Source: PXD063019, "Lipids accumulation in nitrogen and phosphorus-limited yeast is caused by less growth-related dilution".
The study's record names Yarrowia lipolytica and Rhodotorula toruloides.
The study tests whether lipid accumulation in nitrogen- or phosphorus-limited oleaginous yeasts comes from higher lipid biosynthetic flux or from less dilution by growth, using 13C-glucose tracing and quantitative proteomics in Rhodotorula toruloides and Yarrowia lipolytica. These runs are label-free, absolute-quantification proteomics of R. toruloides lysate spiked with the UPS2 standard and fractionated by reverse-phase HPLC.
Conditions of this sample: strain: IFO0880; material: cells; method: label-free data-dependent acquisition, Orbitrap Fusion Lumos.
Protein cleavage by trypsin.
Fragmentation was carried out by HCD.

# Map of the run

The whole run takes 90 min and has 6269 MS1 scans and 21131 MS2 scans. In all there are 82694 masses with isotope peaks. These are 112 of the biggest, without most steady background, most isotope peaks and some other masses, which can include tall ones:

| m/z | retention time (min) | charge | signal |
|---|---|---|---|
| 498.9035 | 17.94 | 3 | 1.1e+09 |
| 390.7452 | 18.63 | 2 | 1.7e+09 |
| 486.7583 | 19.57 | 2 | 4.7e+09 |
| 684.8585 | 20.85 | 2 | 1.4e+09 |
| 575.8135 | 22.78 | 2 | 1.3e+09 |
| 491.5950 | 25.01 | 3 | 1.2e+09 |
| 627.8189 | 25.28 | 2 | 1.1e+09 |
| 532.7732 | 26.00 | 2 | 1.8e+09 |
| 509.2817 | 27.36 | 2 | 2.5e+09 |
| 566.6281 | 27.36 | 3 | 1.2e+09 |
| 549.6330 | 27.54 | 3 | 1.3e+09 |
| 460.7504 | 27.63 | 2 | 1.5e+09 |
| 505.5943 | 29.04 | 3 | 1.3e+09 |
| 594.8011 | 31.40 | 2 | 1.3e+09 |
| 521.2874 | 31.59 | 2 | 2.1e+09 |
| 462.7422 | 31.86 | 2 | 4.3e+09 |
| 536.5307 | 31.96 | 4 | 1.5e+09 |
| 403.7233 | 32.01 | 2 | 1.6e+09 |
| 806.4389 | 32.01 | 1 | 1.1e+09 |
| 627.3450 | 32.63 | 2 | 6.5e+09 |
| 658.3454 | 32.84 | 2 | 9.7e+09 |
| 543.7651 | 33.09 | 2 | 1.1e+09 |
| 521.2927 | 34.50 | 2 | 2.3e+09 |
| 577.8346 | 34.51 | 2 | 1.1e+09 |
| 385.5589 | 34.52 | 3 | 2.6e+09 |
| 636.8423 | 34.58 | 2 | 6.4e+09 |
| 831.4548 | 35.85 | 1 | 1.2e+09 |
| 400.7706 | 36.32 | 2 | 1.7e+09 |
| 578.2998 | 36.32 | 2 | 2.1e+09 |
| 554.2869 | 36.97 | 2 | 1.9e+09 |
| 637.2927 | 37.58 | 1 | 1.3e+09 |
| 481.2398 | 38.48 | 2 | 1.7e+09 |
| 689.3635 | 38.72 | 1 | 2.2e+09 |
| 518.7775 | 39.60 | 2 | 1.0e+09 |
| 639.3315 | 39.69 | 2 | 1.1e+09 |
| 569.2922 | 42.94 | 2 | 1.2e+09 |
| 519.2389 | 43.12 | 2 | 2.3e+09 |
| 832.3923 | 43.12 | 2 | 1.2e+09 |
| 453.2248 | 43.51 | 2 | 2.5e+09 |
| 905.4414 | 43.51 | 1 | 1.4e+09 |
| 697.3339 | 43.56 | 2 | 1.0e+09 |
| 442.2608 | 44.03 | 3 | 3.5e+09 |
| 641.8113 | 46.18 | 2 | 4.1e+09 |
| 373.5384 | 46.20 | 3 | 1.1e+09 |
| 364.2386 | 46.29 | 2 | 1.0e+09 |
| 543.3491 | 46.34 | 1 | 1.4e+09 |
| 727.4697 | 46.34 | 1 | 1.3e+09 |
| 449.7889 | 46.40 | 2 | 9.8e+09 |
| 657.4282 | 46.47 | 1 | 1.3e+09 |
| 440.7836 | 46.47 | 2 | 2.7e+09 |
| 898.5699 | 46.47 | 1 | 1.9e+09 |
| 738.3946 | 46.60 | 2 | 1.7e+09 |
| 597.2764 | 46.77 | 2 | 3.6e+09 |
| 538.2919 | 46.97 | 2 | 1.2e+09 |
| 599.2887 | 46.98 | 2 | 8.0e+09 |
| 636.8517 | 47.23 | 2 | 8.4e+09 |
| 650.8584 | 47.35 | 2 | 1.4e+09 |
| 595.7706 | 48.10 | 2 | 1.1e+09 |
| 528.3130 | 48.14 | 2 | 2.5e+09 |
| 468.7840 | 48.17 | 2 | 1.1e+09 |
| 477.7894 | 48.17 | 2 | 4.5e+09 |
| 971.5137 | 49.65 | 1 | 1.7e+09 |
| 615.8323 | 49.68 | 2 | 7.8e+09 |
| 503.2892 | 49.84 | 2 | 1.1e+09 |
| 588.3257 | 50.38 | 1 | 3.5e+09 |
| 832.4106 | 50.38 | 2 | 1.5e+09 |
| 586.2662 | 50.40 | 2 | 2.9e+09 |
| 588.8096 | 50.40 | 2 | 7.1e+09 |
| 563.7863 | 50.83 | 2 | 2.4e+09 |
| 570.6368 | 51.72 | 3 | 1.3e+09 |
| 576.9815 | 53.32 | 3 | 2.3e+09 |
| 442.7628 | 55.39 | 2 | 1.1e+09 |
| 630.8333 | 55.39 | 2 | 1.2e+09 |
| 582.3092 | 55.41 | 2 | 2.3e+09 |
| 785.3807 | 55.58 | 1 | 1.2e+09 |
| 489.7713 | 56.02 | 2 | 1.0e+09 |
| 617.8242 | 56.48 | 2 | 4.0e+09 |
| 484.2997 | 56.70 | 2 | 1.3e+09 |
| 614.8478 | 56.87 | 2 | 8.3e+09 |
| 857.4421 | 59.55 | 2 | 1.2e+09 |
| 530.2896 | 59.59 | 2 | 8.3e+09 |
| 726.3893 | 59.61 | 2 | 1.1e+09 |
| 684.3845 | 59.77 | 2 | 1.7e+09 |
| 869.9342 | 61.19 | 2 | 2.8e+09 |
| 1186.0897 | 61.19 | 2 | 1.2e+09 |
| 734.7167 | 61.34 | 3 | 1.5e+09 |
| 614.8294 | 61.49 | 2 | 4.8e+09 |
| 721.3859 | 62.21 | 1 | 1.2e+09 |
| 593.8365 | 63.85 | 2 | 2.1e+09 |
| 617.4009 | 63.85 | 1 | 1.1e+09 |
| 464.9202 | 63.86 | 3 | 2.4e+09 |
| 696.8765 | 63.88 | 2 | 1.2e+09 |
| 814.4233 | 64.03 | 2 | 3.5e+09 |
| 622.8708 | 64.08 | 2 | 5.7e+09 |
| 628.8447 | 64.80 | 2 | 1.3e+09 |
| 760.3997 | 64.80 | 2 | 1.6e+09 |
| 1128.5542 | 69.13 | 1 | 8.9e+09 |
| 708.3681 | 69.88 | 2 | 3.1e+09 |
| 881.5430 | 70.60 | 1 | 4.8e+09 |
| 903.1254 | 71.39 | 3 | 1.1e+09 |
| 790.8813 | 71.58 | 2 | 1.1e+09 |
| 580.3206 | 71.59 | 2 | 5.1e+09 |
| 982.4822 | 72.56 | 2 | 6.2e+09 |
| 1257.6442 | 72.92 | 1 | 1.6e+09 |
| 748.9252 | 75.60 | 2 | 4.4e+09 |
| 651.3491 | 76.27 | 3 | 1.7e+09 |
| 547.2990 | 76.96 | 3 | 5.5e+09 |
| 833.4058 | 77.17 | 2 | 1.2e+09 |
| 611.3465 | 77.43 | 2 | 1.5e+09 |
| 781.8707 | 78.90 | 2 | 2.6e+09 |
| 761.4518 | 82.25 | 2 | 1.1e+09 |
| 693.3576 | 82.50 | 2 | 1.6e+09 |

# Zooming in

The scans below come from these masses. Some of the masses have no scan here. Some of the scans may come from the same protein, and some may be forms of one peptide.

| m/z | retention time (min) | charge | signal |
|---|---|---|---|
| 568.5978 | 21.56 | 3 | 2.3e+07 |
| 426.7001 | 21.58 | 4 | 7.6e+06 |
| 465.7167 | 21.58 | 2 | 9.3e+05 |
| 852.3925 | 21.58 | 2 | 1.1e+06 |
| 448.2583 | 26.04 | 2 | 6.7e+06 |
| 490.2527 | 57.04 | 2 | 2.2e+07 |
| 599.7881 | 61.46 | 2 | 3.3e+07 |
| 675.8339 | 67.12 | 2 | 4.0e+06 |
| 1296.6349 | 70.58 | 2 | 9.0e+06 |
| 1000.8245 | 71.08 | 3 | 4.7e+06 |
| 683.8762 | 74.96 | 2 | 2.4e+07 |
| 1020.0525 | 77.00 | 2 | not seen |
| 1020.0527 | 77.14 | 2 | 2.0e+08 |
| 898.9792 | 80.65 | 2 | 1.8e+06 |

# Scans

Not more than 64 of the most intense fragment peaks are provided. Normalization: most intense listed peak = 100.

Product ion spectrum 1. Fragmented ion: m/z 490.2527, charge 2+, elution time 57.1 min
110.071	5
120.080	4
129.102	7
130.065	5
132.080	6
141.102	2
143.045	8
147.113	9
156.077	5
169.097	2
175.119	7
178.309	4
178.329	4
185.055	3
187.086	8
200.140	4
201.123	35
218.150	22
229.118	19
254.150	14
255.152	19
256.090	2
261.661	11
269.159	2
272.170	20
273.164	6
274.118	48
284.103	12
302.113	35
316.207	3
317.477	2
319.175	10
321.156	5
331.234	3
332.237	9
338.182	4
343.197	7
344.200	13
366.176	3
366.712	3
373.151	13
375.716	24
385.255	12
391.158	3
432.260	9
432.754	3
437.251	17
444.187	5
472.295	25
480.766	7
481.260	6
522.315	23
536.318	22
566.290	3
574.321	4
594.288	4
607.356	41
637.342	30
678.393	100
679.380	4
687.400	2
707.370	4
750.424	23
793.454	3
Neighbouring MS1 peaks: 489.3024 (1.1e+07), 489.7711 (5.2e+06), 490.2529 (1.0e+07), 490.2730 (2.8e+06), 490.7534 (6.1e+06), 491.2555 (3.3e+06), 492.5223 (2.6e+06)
Best match: DWAAVVYR, near certain, 99%
Fragment ions: y1 +R = 175.119, y2 +Y = 338.182, y3 +V = 437.251, y4 +V = 536.318, y5 +A = 607.356, y6 +A = 678.393, b2 +DW = 302.113, b3 +A = 373.151, b4 +A = 444.187, y2-NH3 = 321.156, b2-H2O = 284.103, a2 = 274.118
Probable co-eluting peptide: DLLDHLPR, 2+, precursor 489.77. Ions: b2 = 229.118, y2 = 272.170, y3 = 385.255, y4 = 522.315, b5 = 594.288, y5 = 637.342, b6 = 707.370, y6 = 750.424

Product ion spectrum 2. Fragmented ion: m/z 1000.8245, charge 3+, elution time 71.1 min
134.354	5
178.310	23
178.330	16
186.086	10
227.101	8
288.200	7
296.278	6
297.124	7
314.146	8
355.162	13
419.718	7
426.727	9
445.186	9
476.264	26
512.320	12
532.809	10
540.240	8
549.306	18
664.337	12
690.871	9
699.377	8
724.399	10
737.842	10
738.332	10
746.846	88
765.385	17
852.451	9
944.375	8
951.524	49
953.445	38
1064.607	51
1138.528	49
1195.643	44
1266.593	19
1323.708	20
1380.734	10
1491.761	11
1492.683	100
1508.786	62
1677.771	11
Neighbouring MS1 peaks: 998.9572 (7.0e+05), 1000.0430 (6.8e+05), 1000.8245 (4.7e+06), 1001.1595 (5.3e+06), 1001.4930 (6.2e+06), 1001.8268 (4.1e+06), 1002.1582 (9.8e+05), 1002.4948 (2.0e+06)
Best match: LERLPDQVIMQGQPEQGQGMTDFNRL, near certain, 99%
Fragment ions: y2 +RL = 288.200, y4 +FN = 549.306, y5 +D = 664.337, y6 +T = 765.385, y8 +GM = 953.445, y10 +GQ = 1138.528, y11 +Q = 1266.593, y13 +PE = 1492.683, y13++ = 746.846, y15 +GQ = 1677.771, b4 = 512.320, b6 +PD = 724.399, b7 +Q = 852.451, b7++ = 426.727, b8 +V = 951.524, b8++ = 476.264, b9 +I = 1064.607, b9++ = 532.809, b10 +M = 1195.643, b11 +Q = 1323.708, b12 +G = 1380.734, b12++ = 690.871, b13 +Q = 1508.786, y13-H2O++ = 737.842, y13-NH3++ = 738.332, b13-NH3 = 1491.761, int QG = 186.086, int PE = 227.101, int QGQ = 314.146, int QPE = 355.162, int MQGQ = 445.186, int PEQGQ = 540.240

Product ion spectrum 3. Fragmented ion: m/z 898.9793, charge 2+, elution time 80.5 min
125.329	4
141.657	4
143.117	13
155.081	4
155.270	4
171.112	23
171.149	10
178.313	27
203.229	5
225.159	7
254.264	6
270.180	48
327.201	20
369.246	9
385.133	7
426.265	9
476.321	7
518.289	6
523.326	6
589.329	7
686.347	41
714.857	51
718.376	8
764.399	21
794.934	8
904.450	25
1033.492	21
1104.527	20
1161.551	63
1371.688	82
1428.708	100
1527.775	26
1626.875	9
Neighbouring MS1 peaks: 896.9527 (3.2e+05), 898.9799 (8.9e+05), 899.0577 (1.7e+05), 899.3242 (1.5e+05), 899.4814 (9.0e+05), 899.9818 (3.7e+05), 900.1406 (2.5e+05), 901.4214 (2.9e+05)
Best match: AVVVGPIGAEWEAEITR, near certain, 99%
Fragment ions: y4 = 518.289, y5 +A = 589.329, y6 +E = 718.376, y7 +W = 904.450, y8 +E = 1033.492, y9 +A = 1104.527, y10 +G = 1161.551, y12 +PI = 1371.688, y12++ = 686.347, y13 +G = 1428.708, y13++ = 714.857, y14 +V = 1527.775, y14++ = 764.399, b2 +AV = 171.112, b3 +V = 270.180, b4 +V = 369.246, b5 +G = 426.265, b6 +P = 523.326, a2 = 143.117, int GP = 155.081

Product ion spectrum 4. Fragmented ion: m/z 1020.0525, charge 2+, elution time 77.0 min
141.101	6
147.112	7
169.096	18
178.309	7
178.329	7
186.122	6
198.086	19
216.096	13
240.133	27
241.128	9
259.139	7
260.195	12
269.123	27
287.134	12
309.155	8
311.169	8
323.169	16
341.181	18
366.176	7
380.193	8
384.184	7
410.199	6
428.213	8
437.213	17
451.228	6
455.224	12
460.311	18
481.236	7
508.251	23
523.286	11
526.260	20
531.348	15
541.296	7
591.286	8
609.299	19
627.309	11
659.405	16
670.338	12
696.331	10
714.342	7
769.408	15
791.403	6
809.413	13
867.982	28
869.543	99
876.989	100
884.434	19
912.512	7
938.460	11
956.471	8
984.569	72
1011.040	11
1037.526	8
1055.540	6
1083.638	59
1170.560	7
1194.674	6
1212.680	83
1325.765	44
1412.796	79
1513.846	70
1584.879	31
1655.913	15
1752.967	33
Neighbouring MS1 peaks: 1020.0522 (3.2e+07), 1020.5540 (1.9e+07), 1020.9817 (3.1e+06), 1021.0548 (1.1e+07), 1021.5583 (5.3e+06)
Best match: AGSAPAATSLEVDPIQASILK, near certain, 99%
Fragment ions: y1 +K = 147.112, y2 +L = 260.195, y4 +SI = 460.311, y5 +A = 531.348, y6 +Q = 659.405, y8 +PI = 869.543, y9 +D = 984.569, y10 +V = 1083.638, y11 +E = 1212.680, y12 +L = 1325.765, y13 +S = 1412.796, y14 +T = 1513.846, y15 +A = 1584.879, y16 +A = 1655.913, y17 +P = 1752.967, y17++ = 876.989, y18++ +A = 912.512, b3 +AGS = 216.096, b4 +A = 287.134, b5 +P = 384.184, b6 +A = 455.224, b7 +A = 526.260, b8 +T = 627.309, b9 +S = 714.342, b11 +LE = 956.471, b12 +V = 1055.540, b13 +D = 1170.560, y11-H2O = 1194.674, y17-H2O++ = 867.982, b3-H2O = 198.086, b4-H2O = 269.123, b5-H2O = 366.176, b6-H2O = 437.213, b7-H2O = 508.251, b8-H2O = 609.299, b9-H2O = 696.331, b10-H2O = 809.413, b11-H2O = 938.460, b12-H2O = 1037.526, a4 = 259.139, prec-H2O++ = 1011.040, int AP-CO = 141.101, int AP = 169.096, int APA = 240.133, int APAA = 311.169, int PAAT = 341.181, int PAATS = 428.213, int PAATSL = 541.296

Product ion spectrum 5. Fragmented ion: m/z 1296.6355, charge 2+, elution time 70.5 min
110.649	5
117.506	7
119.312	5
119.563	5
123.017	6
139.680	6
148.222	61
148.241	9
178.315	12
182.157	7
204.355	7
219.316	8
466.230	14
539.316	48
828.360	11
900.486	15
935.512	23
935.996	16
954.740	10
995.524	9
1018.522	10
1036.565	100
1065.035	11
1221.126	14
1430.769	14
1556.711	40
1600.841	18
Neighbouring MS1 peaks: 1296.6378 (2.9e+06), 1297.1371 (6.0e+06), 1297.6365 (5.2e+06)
Best match: KPDVVPEVATPPAEAVQAAEESATAD, very likely, 90%
Fragment ions: y16 = 1556.711, b5 = 539.316, b9 = 935.512, b10 +T = 1036.565, b14 = 1430.769, b16 +AV = 1600.841, b18++ +QA = 900.486, b19++ +A = 935.996, b21++ +EE = 1065.035, b25-H2O++ = 1221.126, int PPAEA = 466.230

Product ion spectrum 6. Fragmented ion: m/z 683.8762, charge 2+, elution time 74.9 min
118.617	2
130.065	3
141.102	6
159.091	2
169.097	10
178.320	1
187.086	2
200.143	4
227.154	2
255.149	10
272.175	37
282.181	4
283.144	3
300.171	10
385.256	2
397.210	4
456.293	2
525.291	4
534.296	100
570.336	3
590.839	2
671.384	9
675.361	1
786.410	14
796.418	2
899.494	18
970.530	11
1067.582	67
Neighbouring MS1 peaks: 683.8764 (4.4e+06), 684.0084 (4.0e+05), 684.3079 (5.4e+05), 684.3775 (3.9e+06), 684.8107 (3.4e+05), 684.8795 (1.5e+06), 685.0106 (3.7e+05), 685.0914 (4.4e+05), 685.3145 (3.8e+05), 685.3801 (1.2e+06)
Best match: WLPALDTNALPR, near certain, 99%
Fragment ions: y2 +PR = 272.175, y3 +L = 385.256, y4 +A = 456.293, y5 +N = 570.336, y6 +T = 671.384, y7 +D = 786.410, y8 +L = 899.494, y9 +A = 970.530, y10 +P = 1067.582, y10++ = 534.296, y11++ +L = 590.839, b2 +WL = 300.171, y2-NH3 = 255.149, y10-H2O++ = 525.291, prec-NH3++ = 675.361, int PA-CO = 141.102, int PA = 169.097, int LPA = 282.181, int PALD = 397.210, imm W = 159.091

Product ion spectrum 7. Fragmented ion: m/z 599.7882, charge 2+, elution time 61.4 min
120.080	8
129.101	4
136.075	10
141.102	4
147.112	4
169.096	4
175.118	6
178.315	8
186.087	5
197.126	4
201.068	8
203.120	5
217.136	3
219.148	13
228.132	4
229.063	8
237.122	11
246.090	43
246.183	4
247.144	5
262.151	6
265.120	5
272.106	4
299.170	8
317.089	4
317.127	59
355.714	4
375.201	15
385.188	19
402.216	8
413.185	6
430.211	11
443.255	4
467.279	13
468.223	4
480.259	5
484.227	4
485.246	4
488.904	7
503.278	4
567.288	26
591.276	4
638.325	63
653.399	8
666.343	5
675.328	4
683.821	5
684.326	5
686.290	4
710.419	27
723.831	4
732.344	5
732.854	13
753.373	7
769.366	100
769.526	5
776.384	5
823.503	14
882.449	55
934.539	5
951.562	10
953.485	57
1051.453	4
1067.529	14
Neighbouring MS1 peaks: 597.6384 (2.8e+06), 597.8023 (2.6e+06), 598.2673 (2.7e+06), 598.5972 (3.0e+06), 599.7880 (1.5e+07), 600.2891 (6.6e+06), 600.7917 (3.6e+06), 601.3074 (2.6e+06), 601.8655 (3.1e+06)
Best match: MNALMASFASR, near certain, 99%
Fragment ions: y1 +R = 175.118, y2 +S = 262.151, y4 +FA = 480.259, y5 +S = 567.288, y6 +A = 638.325, y7 +M = 769.366, y7++ = 385.188, y8 +L = 882.449, y9 +A = 953.485, y10 +N = 1067.529, b2 +MN = 246.090, b3 +A = 317.127, b4 +L = 430.211, b2-NH3 = 229.063, b4-NH3 = 413.185, a4 = 402.216, prec-NH3++ = 591.276, int NA = 186.087, int NAL = 299.170, imm F = 120.080

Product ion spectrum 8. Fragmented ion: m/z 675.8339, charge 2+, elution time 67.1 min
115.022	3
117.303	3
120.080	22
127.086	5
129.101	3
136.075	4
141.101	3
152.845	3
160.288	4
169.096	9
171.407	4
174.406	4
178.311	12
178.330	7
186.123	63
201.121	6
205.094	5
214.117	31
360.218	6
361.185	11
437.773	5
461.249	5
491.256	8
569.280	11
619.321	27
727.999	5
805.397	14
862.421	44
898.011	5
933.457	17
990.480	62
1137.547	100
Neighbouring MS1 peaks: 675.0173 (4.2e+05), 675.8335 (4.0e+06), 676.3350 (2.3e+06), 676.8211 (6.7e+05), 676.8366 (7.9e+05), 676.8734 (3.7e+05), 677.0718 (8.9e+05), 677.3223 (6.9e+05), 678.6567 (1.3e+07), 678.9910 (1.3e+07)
Best match: NVFGAGWGAMGGVK, near certain, 99%
Fragment ions: y4 = 360.218, y5 +M = 491.256, y7 +GA = 619.321, y8 +W = 805.397, y9 +G = 862.421, y10 +A = 933.457, y11 +G = 990.480, y12 +F = 1137.547, y12++ = 569.280, b2 +NV = 214.117, b3 +F = 361.185, y1-H2O = 129.101, a2 = 186.123, int FG = 205.094, imm F = 120.080

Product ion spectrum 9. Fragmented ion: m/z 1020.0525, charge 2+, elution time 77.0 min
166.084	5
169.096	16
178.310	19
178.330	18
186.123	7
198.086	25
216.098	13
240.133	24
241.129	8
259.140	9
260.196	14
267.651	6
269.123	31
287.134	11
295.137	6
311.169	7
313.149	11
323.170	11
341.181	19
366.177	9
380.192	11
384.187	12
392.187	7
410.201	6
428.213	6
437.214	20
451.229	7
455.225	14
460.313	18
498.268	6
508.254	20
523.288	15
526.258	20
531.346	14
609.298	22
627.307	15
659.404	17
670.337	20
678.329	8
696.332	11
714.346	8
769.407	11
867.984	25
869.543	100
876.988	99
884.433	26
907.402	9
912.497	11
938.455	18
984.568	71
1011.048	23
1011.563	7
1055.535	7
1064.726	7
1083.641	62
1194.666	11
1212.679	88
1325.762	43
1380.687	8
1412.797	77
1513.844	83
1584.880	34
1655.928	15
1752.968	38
The same precursor as scan 4 and at about the same time. Shared peaks include that scan's y12, y13, y14, y15, y16, y17, y17++ and y18++.
Best match: AGSAPAATSLEVDPIQASILK, near certain, 99%
Fragment ions: y2 +LK = 260.196, y4 +SI = 460.313, y5 +A = 531.346, y6 +Q = 659.404, y8 +PI = 869.543, y9 +D = 984.568, y10 +V = 1083.641, y11 +E = 1212.679, y12 +L = 1325.762, y13 +S = 1412.797, y14 +T = 1513.844, y15 +A = 1584.880, y16 +A = 1655.928, y17 +P = 1752.968, y17++ = 876.988, y18++ +A = 912.497, b3 +AGS = 216.098, b4 +A = 287.134, b5 +P = 384.187, b6 +A = 455.225, b7 +A = 526.258, b8 +T = 627.307, b9 +S = 714.346, b12 +LEV = 1055.535, b15 +DPI = 1380.687, y11-H2O = 1194.666, y17-H2O++ = 867.984, b3-H2O = 198.086, b4-H2O = 269.123, b5-H2O = 366.177, b6-H2O = 437.214, b7-H2O = 508.254, b8-H2O = 609.298, b9-H2O = 696.332, b11-H2O = 938.455, a4 = 259.140, a7 = 498.268, prec-H2O++ = 1011.048, int AP = 169.096, int APA = 240.133, int APAA = 311.169, int GSAP = 313.149, int PAAT = 341.181, int PAATS = 428.213

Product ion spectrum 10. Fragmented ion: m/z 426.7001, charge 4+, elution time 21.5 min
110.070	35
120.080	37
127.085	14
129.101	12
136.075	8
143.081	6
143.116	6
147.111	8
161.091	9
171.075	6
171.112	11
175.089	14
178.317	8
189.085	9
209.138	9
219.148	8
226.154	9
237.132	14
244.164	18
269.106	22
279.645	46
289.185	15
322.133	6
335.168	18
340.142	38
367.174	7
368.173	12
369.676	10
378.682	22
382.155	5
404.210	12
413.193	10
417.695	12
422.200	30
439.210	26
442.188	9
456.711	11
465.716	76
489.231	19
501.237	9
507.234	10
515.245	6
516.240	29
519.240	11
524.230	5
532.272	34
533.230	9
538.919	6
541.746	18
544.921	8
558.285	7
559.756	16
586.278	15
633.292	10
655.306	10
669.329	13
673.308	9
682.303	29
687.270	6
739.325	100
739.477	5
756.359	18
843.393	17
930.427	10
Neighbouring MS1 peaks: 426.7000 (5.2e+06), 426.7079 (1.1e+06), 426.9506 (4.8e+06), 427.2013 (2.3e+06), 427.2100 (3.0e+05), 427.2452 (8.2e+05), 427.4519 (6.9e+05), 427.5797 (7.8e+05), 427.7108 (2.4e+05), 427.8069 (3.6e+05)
Best match: AMHVFSTSSSHSNSPK, near certain, 99%
Fragment ions: y1 +K = 147.111, y2 +P = 244.164, y5 +SNS = 532.272, y6 +H = 669.329, y6++ = 335.168, y7 +S = 756.359, y7++ = 378.682, y8 +S = 843.393, y8++ = 422.200, y9 +S = 930.427, y9++ = 465.716, y10++ +T = 516.240, y11++ +S = 559.756, y12++ +F = 633.292, y14+++ +HV = 501.237, y15+++ +M = 544.921, b3 +AMH = 340.142, b4 +V = 439.210, b5 +F = 586.278, b6 +S = 673.308, y1-H2O = 129.101, y2-H2O = 226.154, y5-NH3 = 515.245, y7-H2O++ = 369.676, y8-H2O++ = 413.193, y9-H2O++ = 456.711, y10-H2O++ = 507.234, b3-H2O = 322.133, b6-H2O = 655.306, a2 = 175.089, a5 = 558.285, int ST-CO = 161.091, int ST-H2O = 171.075, int ST = 189.085, int HV-CO = 209.138, int HV = 237.132, int MH = 269.106, int MHV = 368.173, imm H = 110.070, imm F = 120.080

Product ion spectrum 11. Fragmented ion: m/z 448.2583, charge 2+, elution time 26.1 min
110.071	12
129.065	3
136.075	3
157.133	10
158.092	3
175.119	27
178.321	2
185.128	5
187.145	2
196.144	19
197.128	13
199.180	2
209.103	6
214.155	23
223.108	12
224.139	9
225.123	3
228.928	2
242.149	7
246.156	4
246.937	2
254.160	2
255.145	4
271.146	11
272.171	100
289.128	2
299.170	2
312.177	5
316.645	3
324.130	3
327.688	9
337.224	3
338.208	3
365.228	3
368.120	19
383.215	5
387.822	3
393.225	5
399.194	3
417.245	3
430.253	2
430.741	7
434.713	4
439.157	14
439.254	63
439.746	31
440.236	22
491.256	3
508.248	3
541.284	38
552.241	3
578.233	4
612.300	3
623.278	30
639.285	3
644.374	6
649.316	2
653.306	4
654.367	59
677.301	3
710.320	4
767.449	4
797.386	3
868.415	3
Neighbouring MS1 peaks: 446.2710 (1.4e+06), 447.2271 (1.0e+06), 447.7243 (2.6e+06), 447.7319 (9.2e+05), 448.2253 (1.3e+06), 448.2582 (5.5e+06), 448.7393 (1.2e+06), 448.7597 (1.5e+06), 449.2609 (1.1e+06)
Best match: QILTGHAR, near certain, 99%
Fragment ions: y1 +R = 175.119, y2 +A = 246.156, y3 +H = 383.215, y4 +G = 440.236, y5 +T = 541.284, y5++ = 271.146, y6 +L = 654.367, y6++ = 327.688, y7 +I = 767.449, b2 +QI = 242.149, y1-NH3 = 158.092, b2-H2O = 224.139, b2-NH3 = 225.123, b3-H2O = 337.224, b3-NH3 = 338.208, a2 = 214.155, prec-H2O++ = 439.254, prec-NH3++ = 439.746, int HA = 209.103, imm H = 110.071

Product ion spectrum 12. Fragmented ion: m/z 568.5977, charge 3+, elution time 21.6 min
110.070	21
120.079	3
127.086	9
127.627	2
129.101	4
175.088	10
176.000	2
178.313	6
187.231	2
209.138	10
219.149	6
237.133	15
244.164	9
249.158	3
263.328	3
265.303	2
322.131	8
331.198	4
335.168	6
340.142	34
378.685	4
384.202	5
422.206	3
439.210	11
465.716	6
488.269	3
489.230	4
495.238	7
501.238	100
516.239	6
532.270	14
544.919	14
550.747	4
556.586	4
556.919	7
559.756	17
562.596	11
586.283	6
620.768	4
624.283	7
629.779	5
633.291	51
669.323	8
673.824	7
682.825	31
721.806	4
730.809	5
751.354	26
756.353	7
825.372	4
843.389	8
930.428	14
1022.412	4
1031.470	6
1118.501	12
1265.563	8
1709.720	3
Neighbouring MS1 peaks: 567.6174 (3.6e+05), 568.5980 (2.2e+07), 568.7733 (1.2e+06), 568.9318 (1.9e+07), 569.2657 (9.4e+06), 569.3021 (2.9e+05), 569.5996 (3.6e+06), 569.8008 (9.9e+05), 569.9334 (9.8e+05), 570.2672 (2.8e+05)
The same neutral mass as scan 10, at another charge and at about the same time. Shared peaks include scan 10's y8++, y9, y9++, y10++, y11++, y12++, y14+++ and y15+++.
Best match: AMHVFSTSSSHSNSPK, near certain, 99%
Fragment ions: y2 +PK = 244.164, y3 +S = 331.198, y5 +SN = 532.270, y6 +H = 669.323, y6++ = 335.168, y7 +S = 756.353, y7++ = 378.685, y8 +S = 843.389, y8++ = 422.206, y9 +S = 930.428, y9++ = 465.716, y10 +T = 1031.470, y10++ = 516.239, y11 +S = 1118.501, y11++ = 559.756, y12 +F = 1265.563, y12++ = 633.291, y13++ +V = 682.825, y14++ +H = 751.354, y14+++ = 501.238, y15+++ +M = 544.919, b3 +AMH = 340.142, b4 +V = 439.210, b5 +F = 586.283, b14++ = 730.809, y1-H2O = 129.101, y8-H2O = 825.372, y11-H2O++ = 550.747, y12-H2O++ = 624.283, y13-H2O++ = 673.824, b3-H2O = 322.131, b14-H2O++ = 721.806, a2 = 175.088, prec-H2O+++ = 562.596, int HV-CO = 209.138, int HV = 237.133, int HVF = 384.202, imm H = 110.070, imm F = 120.079

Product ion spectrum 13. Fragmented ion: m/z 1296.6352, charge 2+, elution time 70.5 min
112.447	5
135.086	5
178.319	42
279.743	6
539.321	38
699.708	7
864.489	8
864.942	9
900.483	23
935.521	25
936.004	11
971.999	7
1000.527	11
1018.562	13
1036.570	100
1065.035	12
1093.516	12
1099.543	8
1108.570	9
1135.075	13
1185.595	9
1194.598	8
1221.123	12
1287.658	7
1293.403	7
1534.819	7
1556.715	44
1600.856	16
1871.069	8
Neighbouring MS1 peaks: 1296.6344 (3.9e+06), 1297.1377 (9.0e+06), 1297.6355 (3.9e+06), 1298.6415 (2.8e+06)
Same precursor as scan 5 and at about the same time. Recurring here: that scan's b5, b9, b10, b16, b18++, b19++, b21++ and y16.
Best match: KPDVVPEVATPPAEAVQAAEESATAD, very likely, 90%
Fragment ions: y16 = 1556.715, b5 = 539.321, b8 +PEV = 864.489, b9 +A = 935.521, b10 +T = 1036.570, b16 = 1600.856, b18++ +QA = 900.483, b19++ +A = 936.004, b20++ +E = 1000.527, b21++ +E = 1065.035, b22++ +S = 1108.570, b24++ +AT = 1194.598, b10-H2O = 1018.562, b22-H2O++ = 1099.543, b23-H2O++ = 1135.075, b24-H2O++ = 1185.595, b25-H2O++ = 1221.123

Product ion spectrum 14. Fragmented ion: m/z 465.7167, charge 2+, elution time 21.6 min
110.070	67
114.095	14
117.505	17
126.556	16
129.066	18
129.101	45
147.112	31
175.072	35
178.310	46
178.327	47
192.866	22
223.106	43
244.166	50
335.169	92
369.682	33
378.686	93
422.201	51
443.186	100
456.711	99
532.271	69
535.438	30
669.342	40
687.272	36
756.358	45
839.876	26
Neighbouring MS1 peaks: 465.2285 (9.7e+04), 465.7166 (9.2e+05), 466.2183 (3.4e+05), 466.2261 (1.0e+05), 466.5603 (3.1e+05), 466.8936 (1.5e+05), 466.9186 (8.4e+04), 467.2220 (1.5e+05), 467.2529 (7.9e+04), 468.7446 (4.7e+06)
Relative to scan 12, the neutral mass is about 773.35 Da lighter. The two peak together, so the shorter may have broken off the longer in the ion source. The peaks in common include scan 12's y2, y5, y6++, y7, y7++ and y8++.
Best match: SSSHSNSPK, near certain, 99%
Fragment ions: y1 +K = 147.112, y2 +P = 244.166, y5 +SNS = 532.271, y6 +H = 669.342, y6++ = 335.169, y7 +S = 756.358, y7++ = 378.686, y8++ +S = 422.201, b2 +SS = 175.072, b7 = 687.272, y1-H2O = 129.101, y7-H2O++ = 369.682, prec-H2O++ = 456.711, imm H = 110.070

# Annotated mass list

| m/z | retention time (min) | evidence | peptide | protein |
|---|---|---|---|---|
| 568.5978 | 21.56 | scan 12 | AMHVFSTSSSHSNSPK | Homocysteine S-methyltransferase (A0A0K3CMF6) |
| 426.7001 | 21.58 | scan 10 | AMHVFSTSSSHSNSPK | Homocysteine S-methyltransferase (A0A0K3CMF6) |
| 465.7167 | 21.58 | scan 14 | SSSHSNSPK | Homocysteine S-methyltransferase (A0A0K3CMF6) |
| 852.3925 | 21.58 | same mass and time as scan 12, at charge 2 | AMHVFSTSSSHSNSPK | Homocysteine S-methyltransferase (A0A0K3CMF6) |
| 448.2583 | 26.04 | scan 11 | QILTGHAR | Uncharacterized protein (A0A0K3CDI3) |
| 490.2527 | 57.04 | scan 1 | DWAAVVYR | Uncharacterized protein (A0A0K3CDI3) |
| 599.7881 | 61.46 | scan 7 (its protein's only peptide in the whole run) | MNALMASFASR | FGENESH: predicted gene_29.1 protein (A0A0K3CWE4) (rests on one peptide) |
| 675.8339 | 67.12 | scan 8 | NVFGAGWGAMGGVK | Ubiquinol-cytochrome c chaperone domain-containing protein (A0A2T0AFE4) |
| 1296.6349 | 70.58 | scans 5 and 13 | KPDVVPEVATPPAEAVQAAEESATAD | Uncharacterized protein (A0A0K3CDI3) |
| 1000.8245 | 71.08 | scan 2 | LERLPDQVIMQGQPEQGQGMTDFNRL | Ubiquinol-cytochrome c chaperone domain-containing protein (A0A2T0AFE4) |
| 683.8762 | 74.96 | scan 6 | WLPALDTNALPR | Uncharacterized protein (A0A0K3CDI3) |
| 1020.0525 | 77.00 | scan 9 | AGSAPAATSLEVDPIQASILK | Ubiquinol-cytochrome c chaperone domain-containing protein (A0A2T0AFE4) |
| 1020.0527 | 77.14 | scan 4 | AGSAPAATSLEVDPIQASILK | Ubiquinol-cytochrome c chaperone domain-containing protein (A0A2T0AFE4) |
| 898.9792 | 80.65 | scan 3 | AVVVGPIGAEWEAEITR | Uncharacterized protein (A0A0K3CDI3) |

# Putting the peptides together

- Scans 1, 3, 5, 6, 11 and 13: 5 peptides of Uncharacterized protein (FGENESH: predicted gene_5.58, A0A0K3CDI3). These scans cover residues 493-509, 806-813, 1295-1302, 1370-1381 and 1930-1955 of its 1955 residues.
- Scans 2, 4, 8 and 9: 3 peptides of Ubiquinol-cytochrome c chaperone domain-containing protein (AAT19DRAFT_12140, A0A2T0AFE4). These scans cover residues 231-244, 275-295 and 348-373 of its 373 residues.
- Scans 10, 12 and 14: 2 peptides of Homocysteine S-methyltransferase (FGENESH: predicted gene_8.62, A0A0K3CMF6). These scans cover residues 232-247 of its 419 residues.